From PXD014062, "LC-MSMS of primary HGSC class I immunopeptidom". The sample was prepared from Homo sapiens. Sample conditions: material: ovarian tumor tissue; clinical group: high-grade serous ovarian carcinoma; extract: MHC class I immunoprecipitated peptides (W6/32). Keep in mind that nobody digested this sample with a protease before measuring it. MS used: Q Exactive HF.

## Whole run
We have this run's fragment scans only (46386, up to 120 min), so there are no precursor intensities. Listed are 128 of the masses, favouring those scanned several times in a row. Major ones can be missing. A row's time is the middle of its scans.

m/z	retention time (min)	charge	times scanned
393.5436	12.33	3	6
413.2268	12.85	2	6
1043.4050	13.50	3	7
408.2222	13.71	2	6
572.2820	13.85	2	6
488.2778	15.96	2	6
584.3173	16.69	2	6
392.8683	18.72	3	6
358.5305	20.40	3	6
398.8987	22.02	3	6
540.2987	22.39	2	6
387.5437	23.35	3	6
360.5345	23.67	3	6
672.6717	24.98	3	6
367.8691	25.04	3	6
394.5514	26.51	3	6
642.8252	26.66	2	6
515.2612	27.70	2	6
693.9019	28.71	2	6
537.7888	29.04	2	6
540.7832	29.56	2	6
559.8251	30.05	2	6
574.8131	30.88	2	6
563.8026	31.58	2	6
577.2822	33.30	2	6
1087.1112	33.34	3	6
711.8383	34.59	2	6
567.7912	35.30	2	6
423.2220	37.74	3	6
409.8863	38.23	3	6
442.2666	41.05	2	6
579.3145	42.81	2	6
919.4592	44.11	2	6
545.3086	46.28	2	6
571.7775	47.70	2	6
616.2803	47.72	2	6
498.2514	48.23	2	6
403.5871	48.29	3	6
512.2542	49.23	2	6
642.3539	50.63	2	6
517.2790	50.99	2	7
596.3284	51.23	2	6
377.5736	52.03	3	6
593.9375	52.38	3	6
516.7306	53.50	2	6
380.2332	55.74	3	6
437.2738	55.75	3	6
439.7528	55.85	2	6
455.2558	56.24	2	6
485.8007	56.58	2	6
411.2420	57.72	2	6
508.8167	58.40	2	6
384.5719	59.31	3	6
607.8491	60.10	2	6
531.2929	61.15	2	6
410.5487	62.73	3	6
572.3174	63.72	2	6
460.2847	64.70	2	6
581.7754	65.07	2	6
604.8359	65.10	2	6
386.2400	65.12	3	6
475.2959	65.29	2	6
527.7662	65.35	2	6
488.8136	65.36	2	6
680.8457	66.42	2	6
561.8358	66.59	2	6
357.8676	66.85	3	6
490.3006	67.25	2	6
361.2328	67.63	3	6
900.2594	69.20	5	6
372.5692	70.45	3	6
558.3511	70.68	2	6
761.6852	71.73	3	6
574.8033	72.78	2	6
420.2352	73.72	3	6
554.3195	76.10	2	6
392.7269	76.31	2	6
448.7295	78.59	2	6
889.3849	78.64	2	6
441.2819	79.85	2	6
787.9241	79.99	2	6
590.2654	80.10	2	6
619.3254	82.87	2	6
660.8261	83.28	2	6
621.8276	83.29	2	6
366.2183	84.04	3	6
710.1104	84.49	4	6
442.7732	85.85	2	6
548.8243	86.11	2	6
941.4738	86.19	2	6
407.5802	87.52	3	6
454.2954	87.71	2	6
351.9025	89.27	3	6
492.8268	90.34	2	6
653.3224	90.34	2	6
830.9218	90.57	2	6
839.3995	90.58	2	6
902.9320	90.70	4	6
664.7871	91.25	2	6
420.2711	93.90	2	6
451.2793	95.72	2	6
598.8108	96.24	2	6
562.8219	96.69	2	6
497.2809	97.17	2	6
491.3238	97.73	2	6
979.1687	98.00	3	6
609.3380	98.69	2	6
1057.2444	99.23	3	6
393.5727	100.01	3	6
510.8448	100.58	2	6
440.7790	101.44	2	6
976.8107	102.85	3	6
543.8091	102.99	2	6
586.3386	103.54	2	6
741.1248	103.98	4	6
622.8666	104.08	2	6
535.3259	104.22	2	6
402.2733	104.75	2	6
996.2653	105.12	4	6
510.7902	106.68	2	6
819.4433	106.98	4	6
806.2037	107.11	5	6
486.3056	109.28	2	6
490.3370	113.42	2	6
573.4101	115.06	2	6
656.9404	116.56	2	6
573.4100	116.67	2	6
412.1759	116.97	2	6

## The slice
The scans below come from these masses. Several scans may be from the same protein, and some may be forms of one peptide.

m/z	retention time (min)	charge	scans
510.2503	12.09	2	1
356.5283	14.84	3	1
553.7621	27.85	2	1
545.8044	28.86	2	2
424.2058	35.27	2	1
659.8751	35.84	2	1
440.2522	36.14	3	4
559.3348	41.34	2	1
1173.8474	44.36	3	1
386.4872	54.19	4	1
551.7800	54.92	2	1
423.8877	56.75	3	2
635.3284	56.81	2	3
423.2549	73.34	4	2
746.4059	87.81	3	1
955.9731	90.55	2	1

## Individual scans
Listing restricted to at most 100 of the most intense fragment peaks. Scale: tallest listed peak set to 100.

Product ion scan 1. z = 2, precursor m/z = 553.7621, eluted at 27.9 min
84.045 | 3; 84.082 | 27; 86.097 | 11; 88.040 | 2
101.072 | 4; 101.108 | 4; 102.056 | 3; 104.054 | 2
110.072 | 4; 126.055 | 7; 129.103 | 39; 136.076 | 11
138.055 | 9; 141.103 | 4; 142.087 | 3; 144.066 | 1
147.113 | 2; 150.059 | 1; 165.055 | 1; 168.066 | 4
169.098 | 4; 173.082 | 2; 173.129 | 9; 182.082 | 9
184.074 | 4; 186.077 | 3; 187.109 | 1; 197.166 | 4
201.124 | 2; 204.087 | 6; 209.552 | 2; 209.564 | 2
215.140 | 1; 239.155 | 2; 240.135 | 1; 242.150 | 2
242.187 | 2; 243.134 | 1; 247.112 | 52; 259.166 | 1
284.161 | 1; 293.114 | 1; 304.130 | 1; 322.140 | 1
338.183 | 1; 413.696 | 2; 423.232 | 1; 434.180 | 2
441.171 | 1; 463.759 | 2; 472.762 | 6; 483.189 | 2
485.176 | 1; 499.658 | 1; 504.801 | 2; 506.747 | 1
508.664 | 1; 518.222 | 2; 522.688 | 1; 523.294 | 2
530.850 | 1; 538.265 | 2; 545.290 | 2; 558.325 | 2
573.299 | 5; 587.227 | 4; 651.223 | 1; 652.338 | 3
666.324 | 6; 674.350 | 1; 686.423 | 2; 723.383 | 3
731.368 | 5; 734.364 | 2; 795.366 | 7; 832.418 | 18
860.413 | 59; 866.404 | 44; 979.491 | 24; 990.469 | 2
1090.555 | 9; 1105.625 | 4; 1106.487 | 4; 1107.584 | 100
Assignments:
y1 +M	150.059
y2 +P	247.112
b2 +TV	201.124
b5 +RTD	573.299
b6 +T	674.350
b7 +G	731.368
b8 +E	860.413
a2	173.129
a8	832.418
Imm-E-18	84.045
Imm-D	88.040
Imm-E	102.056
Imm-M	104.054
Putative peptide: TVRTDTGEPM [99%]
From: Heat shock protein HSP 90-alpha (HSP90AA1, P07900)
Probably co-isolated: KLAEQAERY, charge 2, m/z 554.29; its peaks: y1 182.082, b2 242.187, y2 338.183, y4 538.265, y5 666.324, y6 795.366, y7 866.404, y8 979.491

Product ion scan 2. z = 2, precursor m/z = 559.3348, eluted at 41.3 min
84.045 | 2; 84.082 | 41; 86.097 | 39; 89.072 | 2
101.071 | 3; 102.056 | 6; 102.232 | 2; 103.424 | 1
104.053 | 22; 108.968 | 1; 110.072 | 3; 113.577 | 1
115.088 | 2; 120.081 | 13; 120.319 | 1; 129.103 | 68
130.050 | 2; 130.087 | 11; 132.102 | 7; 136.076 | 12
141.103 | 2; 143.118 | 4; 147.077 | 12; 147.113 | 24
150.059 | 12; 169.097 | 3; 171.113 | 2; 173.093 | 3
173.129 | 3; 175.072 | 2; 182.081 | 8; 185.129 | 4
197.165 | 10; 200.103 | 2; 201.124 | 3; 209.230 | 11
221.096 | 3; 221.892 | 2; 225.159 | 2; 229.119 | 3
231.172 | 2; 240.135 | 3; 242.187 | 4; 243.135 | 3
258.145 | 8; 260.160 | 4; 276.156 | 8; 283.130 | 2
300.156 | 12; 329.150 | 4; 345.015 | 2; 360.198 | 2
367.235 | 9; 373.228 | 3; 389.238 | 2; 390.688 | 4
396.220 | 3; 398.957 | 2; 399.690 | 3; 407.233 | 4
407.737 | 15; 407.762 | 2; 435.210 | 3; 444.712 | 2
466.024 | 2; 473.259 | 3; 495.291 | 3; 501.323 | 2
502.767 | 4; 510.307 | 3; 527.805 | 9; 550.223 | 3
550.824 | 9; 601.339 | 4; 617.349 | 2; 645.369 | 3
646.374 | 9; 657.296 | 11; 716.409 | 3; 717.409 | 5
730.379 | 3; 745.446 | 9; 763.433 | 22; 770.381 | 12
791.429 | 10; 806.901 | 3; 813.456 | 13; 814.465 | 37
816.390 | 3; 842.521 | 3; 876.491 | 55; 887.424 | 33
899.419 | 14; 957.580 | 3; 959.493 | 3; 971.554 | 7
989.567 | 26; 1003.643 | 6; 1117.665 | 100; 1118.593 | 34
Assignments:
y1 +K	147.113
y2 +E	276.156
y3 +L	389.238
y5 +DI	617.349
y6 +K	745.446
y7 +M	876.491
y8 +I	989.567
y8(2+)	495.291
b2 +KI	242.187
b3 +M	373.228
b4 +K	501.323
b7 +DIL	842.521
b8 +E	971.554
y1-18	129.103
y1-17	130.087
y2-18	258.145
b2-17	225.159
prec-17(2+)	550.824
prec	1117.665
Imm-E-18	84.045
Imm-K-17	84.082
Imm-L/I	86.097
Imm-E	102.056
Imm-M	104.053
Putative peptide: KIMKDILEK [99%]
From: Heat shock protein HSP 90-alpha (HSP90AA1, P07900)

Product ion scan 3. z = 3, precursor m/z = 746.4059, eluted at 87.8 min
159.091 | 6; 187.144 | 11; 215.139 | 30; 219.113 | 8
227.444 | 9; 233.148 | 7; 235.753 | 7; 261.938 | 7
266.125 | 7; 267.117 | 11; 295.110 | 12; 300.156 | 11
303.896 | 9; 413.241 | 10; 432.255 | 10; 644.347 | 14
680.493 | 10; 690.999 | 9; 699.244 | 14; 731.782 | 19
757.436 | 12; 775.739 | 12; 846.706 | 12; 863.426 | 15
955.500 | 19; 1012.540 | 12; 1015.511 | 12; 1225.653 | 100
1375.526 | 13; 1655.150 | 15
Assignments:
y5	644.347
y6 +L	757.436
y8 +EE	1015.511
y10 +PI	1225.653
y15(2+)	955.500
b2 +IT	215.139
b8	1012.540
a2	187.144
Imm-W	159.091
Putative peptide: ITINQQWKPIEELQNVQR [90%]
From: Normal mucosa of esophagus-specific gene 1 protein (NMES1, Q9C002)

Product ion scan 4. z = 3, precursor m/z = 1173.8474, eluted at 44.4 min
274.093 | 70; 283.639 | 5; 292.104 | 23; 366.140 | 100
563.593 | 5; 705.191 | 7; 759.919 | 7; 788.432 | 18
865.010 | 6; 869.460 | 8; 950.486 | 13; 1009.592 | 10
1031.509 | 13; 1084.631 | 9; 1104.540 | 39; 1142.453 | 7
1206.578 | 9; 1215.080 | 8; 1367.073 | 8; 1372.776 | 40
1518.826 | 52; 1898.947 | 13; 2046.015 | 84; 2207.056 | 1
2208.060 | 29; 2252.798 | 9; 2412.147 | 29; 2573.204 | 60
Assignments: no assignments
Putative peptide: no confident match

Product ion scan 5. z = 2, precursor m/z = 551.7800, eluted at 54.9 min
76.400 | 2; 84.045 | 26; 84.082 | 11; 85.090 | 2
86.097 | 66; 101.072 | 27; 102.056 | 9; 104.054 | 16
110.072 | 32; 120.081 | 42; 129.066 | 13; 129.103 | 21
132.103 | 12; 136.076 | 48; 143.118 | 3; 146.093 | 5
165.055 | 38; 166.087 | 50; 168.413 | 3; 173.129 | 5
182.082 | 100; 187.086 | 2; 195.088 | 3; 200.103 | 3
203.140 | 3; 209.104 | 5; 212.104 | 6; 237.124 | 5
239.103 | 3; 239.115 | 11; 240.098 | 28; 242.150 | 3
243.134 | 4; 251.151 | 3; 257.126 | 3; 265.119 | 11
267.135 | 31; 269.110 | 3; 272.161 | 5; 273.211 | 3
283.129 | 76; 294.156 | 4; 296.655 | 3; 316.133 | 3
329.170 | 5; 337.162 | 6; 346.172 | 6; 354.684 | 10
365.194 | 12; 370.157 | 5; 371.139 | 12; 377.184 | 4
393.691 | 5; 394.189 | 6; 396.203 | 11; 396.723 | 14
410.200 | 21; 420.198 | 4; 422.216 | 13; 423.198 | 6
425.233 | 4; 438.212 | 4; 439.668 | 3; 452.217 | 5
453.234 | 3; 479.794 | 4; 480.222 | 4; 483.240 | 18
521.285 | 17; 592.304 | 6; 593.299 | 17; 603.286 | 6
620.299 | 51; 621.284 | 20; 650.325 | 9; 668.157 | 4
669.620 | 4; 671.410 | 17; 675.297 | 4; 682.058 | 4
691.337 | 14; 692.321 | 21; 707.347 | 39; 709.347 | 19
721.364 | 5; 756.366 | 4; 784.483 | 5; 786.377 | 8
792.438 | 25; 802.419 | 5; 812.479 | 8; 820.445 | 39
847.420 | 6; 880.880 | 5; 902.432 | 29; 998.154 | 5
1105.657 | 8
Assignments:
y1 +Y	182.082
y2 +T	283.129
y4 +GL	453.234
y8(2+)	438.212
b3 +VQH	365.194
b4 +G	422.216
b5 +V	521.285
b6 +E	650.325
b7 +G	707.347
y2-18	265.119
b8-18	802.419
internal GLT	272.161
internal HGV	294.156
internal HGVE	423.198
Imm-E-18	84.045
Imm-L/I	86.097
Imm-Q	101.072
Imm-E	102.056
Imm-H	110.072
Imm-Y	136.076
Putative peptide: VQHGVEGLTY [99%]
From: COMM domain-containing protein 2 (COMMD2, Q86X83)

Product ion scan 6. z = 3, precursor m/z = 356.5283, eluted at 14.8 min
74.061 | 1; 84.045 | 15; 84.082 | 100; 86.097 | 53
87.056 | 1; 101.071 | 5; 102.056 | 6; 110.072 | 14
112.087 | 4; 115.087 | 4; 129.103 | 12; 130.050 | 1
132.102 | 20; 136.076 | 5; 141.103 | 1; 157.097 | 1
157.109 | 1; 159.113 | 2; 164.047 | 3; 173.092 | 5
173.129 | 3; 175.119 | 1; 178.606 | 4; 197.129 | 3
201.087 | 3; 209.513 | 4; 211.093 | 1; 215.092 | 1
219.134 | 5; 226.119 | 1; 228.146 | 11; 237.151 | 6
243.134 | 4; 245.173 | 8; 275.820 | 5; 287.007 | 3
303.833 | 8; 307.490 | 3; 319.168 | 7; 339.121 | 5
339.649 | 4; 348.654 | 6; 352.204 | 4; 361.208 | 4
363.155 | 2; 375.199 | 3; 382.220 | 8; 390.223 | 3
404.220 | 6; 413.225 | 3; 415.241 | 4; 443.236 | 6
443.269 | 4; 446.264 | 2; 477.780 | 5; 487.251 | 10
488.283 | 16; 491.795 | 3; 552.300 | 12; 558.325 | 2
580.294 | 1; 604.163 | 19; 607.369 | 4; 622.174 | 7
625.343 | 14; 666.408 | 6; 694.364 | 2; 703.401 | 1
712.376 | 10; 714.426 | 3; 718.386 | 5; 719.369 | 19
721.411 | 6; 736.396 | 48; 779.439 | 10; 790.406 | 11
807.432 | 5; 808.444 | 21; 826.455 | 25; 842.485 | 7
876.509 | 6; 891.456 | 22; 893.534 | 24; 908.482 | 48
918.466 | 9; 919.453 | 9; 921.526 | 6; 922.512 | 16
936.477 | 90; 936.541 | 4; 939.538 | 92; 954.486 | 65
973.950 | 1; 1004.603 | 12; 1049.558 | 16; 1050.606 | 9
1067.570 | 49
Assignments:
y1 +L	132.102
y4 +RAE	488.283
y5 +H	625.343
y6 +S	712.376
b2 +RA	228.146
b3(2+) +Q	178.606
b4 +S	443.236
b5 +H	580.294
b6 +R	736.396
b7 +A	807.432
b7(2+)	404.220
b8 +E	936.477
y2-18	243.134
y6-18	694.364
b6-18	718.386
b6-17	719.369
b7-17	790.406
b8-18	918.466
b8-17	919.453
a4	415.241
a5	552.300
a7	779.439
a8	908.482
prec	1067.570
Imm-E-18	84.045
Imm-L/I	86.097
Imm-Q	101.071
Imm-E	102.056
Imm-H	110.072
Imm-R-17	112.087
Putative peptide: RAQSHRAEL [99%]
From: Enkurin domain-containing protein 1 (ENKD1, Q9H0I2)
Probably co-isolated: KPQRPKNSL, charge 3, m/z 356.55; its peaks: y2 219.134, y5 558.325, b5 607.369, y6 714.426, y7 842.485, b8 936.541, y8 939.538

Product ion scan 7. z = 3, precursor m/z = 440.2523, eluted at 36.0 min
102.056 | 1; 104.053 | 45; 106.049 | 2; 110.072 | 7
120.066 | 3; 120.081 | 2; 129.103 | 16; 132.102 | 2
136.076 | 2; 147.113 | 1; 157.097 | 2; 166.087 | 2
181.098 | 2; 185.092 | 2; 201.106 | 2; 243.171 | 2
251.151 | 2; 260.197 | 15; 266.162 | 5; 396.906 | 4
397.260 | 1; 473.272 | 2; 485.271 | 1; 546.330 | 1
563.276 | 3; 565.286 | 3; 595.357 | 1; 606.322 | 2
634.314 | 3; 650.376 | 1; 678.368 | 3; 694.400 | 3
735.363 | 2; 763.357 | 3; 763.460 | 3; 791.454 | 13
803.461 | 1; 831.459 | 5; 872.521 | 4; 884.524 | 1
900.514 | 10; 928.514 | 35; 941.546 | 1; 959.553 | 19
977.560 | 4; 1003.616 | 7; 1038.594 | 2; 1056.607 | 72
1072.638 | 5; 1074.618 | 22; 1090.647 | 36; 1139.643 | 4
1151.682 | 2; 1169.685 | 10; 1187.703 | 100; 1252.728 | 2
Assignments:
y1 +L	132.102
y2 +K	260.197
y3 +H	397.260
y8	1003.616
y9 +S	1090.647
y10 +P	1187.703
y2-17	243.171
y9-18	1072.638
y10-18	1169.685
a2	201.106
internal PS-28	157.097
internal PS	185.092
internal LH	251.151
internal HK	266.162
internal PSSHR	565.286
internal PSSHRI	678.368
Imm-M	104.053
Imm-H	110.072
Putative peptide: MPSSHRILHKL [99%]
From: L-amino-acid oxidase (IL4I1, Q96RQ9)

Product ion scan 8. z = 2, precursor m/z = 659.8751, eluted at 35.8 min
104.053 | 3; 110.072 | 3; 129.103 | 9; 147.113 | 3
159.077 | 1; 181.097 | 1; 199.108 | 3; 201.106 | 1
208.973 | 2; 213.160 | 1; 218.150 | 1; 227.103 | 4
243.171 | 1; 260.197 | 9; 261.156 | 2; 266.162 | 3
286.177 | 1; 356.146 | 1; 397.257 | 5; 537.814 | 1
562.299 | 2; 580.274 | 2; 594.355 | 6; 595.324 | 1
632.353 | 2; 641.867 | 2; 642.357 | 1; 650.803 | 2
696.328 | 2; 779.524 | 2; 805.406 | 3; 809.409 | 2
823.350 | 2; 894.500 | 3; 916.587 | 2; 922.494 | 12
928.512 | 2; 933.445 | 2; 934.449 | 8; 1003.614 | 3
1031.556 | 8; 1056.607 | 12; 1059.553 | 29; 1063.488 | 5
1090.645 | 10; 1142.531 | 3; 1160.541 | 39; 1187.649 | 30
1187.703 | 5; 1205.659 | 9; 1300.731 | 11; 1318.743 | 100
Same neutral mass as scan 7, in a different charge state and at about the same time. Shared peaks include scan 7's y2, y3, y8, y9 and y10.
Assignments:
y2 +KL	260.197
y3 +H	397.257
y6 +RIL	779.524
y7 +H	916.587
y8 +S	1003.614
y9 +S	1090.645
y10 +P	1187.703
y10(2+)	594.355
b6	696.328
b7 +I	809.409
b8 +L	922.494
b9 +H	1059.553
b10 +K	1187.649
y2-17	243.171
a2	201.106
a8	894.500
a9	1031.556
prec	1318.743
Imm-M	104.053
Imm-H	110.072
Putative peptide: MPSSHRILHKL [99%]
From: L-amino-acid oxidase (IL4I1, Q96RQ9)

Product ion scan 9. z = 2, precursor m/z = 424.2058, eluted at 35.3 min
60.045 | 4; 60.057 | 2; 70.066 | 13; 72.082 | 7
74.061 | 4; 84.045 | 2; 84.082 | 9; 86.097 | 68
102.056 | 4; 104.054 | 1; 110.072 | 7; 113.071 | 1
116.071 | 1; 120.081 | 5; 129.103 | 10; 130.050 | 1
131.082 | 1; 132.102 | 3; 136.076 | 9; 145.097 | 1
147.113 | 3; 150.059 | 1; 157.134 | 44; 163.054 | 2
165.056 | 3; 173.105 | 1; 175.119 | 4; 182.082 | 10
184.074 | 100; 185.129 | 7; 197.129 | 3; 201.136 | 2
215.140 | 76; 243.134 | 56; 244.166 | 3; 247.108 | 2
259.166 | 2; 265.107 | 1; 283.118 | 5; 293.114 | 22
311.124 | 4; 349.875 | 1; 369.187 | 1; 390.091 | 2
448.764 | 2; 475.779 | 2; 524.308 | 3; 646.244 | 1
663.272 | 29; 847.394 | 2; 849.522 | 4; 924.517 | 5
Assignments: no assignments
Putative peptide: unassigned

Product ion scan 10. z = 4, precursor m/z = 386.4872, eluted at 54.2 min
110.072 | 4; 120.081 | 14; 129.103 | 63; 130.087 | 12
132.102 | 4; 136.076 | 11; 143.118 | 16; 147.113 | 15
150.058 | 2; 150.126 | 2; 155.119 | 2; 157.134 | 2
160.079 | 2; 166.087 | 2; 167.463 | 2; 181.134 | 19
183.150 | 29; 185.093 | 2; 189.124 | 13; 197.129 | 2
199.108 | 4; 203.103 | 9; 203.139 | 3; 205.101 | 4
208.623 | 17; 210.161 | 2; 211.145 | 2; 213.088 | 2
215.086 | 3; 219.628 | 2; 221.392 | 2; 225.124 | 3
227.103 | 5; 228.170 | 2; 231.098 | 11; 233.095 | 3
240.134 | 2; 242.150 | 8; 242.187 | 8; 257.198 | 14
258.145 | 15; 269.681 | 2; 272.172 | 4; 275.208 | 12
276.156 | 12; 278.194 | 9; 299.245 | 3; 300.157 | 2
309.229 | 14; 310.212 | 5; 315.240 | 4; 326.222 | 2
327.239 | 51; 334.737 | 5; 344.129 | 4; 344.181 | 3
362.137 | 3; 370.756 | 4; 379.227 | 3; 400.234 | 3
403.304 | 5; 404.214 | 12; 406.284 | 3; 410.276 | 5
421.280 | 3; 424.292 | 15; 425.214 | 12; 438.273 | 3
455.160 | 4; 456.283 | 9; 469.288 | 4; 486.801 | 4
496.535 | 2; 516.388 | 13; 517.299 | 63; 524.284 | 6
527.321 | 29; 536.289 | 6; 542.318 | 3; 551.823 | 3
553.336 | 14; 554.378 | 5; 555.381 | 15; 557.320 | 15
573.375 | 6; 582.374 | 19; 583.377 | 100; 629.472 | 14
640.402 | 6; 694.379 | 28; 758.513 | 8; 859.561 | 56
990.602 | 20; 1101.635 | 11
Assignments:
y1 +K	147.113
y2 +K	275.208
y3 +K	403.304
y4 +L	516.388
y5 +I	629.472
y5(2+)	315.240
y6 +E	758.513
y7 +T	859.561
y8 +M	990.602
b2 +KV	228.170
b3 +V	327.239
b4 +P	424.292
b5 +E	553.336
y1-18	129.103
y1-17	130.087
y2-18	257.198
y6-18(2+)	370.756
y7-18(2+)	421.280
y8-18(2+)	486.801
y9-18	1101.635
b2-18	210.161
b2-17	211.145
b3-18	309.229
b3-17	310.212
b3-18(2+)	155.119
b4-18	406.284
a3	299.245
internal EMT-18	344.129
internal TEI	344.181
internal EMT	362.137
Putative peptide: KVVPEMTEILKKK [99%]
From: Electron transfer flavoprotein subunit alpha, mitochondrial (ETFA, P13804)

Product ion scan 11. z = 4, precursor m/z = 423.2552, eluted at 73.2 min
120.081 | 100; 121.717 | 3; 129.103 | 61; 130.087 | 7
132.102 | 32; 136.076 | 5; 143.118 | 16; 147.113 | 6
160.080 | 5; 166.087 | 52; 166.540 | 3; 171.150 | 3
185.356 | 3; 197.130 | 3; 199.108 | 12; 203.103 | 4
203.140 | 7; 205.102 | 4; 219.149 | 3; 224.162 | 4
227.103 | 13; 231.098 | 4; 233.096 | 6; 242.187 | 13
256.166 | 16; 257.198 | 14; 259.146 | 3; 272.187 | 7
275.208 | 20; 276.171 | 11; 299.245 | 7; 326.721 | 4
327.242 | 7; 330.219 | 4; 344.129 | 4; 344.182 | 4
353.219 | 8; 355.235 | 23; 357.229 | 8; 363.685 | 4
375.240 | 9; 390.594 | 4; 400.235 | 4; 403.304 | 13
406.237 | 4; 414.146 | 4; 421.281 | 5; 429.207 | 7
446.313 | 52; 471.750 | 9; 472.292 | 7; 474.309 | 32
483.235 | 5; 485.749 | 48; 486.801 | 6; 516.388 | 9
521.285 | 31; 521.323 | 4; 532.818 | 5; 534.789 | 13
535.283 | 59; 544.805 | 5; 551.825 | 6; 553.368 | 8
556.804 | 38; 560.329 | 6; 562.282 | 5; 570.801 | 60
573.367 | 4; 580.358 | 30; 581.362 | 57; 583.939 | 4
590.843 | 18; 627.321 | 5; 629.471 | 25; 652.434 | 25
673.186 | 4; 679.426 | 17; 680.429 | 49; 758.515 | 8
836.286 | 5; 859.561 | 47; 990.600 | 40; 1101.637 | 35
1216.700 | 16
Relative to scan 10, this peptide measures about 147.07 Da heavier. Recurring here: scan 10's y1, y2, y3, y4, y5, y6, y7 and y8. Moved by the same mass: that scan's b2 to 375.240 (b3 here), b3 to 474.309 (b4 here).
Assignments:
y1 +K	147.113
y2 +K	275.208
y3 +K	403.304
y4 +L	516.388
y5 +I	629.471
y6 +E	758.515
y7 +T	859.561
y8 +M	990.600
y9(2+) +E	560.329
y10 +P	1216.700
y10(3+)	406.237
b2 +FK	276.171
b3 +V	375.240
b4 +V	474.309
y1-18	129.103
y1-17	130.087
y2-18	257.198
y7-18(2+)	421.281
y8-18(2+)	486.801
y9-18	1101.637
b2-17	259.146
b3-18	357.229
a4	446.313
internal KVV	327.242
internal TEI	344.182
Imm-F	120.081
Putative peptide: FKVVPEMTEILKKK [99%]
From: Electron transfer flavoprotein subunit alpha, mitochondrial (ETFA, P13804)

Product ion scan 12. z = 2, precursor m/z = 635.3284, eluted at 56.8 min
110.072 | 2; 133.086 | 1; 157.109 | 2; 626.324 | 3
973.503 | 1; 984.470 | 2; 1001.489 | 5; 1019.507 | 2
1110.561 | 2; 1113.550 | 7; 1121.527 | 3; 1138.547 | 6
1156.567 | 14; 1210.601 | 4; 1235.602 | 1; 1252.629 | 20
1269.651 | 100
Assignments:
y8	1113.550
b7	1001.489
b8 +H	1138.547
b7-17	984.470
b8-17	1121.527
a7	973.503
a8	1110.561
prec-18(2+)	626.324
prec	1269.651
Imm-H	110.072
Putative peptide: RPFWREEHI [90%]
From: L-amino-acid oxidase (IL4I1, Q96RQ9)

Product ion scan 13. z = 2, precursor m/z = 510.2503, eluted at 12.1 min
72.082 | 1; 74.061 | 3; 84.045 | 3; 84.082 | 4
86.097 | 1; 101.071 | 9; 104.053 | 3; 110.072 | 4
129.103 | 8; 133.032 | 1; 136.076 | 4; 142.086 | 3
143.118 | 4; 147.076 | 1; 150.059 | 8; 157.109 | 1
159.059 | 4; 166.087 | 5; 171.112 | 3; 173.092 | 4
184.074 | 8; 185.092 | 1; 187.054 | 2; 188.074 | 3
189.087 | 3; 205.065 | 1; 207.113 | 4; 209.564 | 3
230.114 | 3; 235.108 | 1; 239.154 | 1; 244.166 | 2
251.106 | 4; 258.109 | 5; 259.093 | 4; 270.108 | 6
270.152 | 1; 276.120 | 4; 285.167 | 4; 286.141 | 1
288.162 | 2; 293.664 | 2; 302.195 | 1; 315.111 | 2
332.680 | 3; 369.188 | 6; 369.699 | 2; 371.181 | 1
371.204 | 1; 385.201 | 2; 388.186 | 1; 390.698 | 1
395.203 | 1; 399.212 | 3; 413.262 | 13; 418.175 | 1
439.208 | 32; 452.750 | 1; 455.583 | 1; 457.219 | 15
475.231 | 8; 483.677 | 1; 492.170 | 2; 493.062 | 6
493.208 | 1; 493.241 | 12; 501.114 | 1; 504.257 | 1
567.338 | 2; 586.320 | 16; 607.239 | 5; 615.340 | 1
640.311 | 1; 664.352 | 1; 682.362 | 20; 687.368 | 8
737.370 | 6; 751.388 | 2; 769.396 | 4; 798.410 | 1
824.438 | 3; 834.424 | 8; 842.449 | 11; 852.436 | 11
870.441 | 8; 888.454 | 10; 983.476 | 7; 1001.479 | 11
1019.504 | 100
Assignments:
y1 +M	150.059
y2 +T	251.106
y6	607.239
b2 +RQ	285.167
b3 +K	413.262
b5 +PG	567.338
b6 +D	682.362
b7 +S	769.396
b7(2+)	385.201
b8 +T	870.441
b6-18	664.352
b6-18(2+)	332.680
b7-18	751.388
b8-18	852.436
a8	842.449
Imm-T	74.061
Imm-Q-17	84.045
Imm-K-17	84.082
Imm-Q	101.071
Imm-M	104.053
Putative peptide: RQKPGDSTM [99%]
From: Grainyhead-like protein 1 homolog (GRHL1, Q9NZI5)

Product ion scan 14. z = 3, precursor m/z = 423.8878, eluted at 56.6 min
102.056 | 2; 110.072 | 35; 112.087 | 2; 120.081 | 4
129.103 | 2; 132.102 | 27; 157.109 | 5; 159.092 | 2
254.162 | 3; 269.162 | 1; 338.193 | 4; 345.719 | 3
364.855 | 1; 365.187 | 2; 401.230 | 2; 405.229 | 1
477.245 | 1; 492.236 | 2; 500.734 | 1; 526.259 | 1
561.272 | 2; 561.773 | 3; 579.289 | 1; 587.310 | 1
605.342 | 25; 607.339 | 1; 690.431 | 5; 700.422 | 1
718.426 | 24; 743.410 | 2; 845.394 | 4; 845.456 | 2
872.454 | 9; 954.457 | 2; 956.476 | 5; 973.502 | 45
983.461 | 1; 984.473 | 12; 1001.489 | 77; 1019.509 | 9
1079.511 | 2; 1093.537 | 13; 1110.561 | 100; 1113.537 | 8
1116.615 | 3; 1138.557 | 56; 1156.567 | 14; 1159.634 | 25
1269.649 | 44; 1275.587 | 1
Assignments:
y1 +I	132.102
y2 +H	269.162
b2 +RP	254.162
b3 +F	401.230
b4 +W	587.310
b5 +R	743.410
b6 +E	872.454
b7 +E	1001.489
b8 +H	1138.557
b7-17	984.473
b8-17(2+)	561.272
a7	973.502
a8	1110.561
prec	1269.649
internal PFWREE	845.394
Imm-E	102.056
Imm-H	110.072
Imm-R-17	112.087
Imm-F	120.081
Imm-W	159.092
Putative peptide: RPFWREEHI [99%]
From: L-amino-acid oxidase (IL4I1, Q96RQ9)

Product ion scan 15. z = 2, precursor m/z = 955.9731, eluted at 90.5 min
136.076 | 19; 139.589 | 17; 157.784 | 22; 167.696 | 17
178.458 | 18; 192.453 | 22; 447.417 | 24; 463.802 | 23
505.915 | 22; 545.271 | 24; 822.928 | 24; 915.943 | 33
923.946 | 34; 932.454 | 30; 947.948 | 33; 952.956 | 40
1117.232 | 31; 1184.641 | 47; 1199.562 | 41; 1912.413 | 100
Assignments: no assignments
Putative peptide: none found

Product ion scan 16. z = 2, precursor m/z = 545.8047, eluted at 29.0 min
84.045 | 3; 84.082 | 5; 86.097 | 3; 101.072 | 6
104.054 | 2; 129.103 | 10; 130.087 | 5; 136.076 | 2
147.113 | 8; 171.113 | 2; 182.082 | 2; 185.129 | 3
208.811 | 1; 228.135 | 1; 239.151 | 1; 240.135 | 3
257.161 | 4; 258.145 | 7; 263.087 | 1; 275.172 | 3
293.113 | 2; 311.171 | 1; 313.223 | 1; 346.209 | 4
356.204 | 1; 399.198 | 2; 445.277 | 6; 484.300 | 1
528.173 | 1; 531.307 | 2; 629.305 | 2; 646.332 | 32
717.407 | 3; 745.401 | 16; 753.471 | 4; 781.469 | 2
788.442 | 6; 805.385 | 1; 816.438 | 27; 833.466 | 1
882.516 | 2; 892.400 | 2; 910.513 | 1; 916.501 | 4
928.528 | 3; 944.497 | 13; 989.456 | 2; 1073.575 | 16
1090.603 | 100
Assignments:
y1 +K	147.113
y2 +Q	275.172
y3 +A	346.209
y4 +V	445.277
b4	531.307
b5 +D	646.332
b6 +V	745.401
b7 +A	816.438
b8 +Q	944.497
y1-18	129.103
y1-17	130.087
y2-18	257.161
y2-17	258.145
b2-17	239.151
b5-17	629.305
a6	717.407
a7	788.442
a8	916.501
prec	1090.603
Imm-Q-17	84.045
Imm-K-17	84.082
Imm-Q	101.072
Putative peptide: RVFQDVAQK [99%]
From: Arf-GAP with GTPase, ANK repeat and PH domain-containing protein 3 (AGAP3, Q96P47) (or a close relative)

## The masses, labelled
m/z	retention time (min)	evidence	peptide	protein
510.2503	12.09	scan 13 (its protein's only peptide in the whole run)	RQKPGDSTM	GRHL1 (rests on one peptide)
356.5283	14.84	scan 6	RAQSHRAEL	ENKD1
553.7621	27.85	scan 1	TVRTDTGEPM	HSP90AA1
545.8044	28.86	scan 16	RVFQDVAQK	AGAP3 (or a close relative)
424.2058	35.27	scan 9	no label	-
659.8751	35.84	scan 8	MPSSHRILHKL	IL4I1
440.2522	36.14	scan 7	MPSSHRILHKL	IL4I1
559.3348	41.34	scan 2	KIMKDILEK	HSP90AA1
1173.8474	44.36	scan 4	no label	-
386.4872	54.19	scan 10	KVVPEMTEILKKK	ETFA
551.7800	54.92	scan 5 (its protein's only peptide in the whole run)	VQHGVEGLTY	COMMD2 (rests on one peptide)
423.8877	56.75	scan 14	RPFWREEHI	IL4I1
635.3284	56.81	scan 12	RPFWREEHI	IL4I1
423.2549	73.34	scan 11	FKVVPEMTEILKKK	ETFA
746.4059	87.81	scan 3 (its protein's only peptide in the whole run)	ITINQQWKPIEELQNVQR	NMES1 (rests on one peptide)
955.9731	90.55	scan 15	no label	-

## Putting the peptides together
- Scans 1 and 2: 2 peptides of Heat shock protein HSP 90-alpha (HSP90AA1, P07900). These scans cover residues 171-180 and 573-581 of its 732 residues.
- Scans 7, 8, 12 and 14: 2 peptides of L-amino-acid oxidase (IL4I1, Q96RQ9). These scans cover residues 117-127 and 361-369 of its 567 residues.
- Scans 10 and 11: 2 peptides of Electron transfer flavoprotein subunit alpha, mitochondrial (ETFA, P13804). These scans cover residues 320-333 of its 333 residues.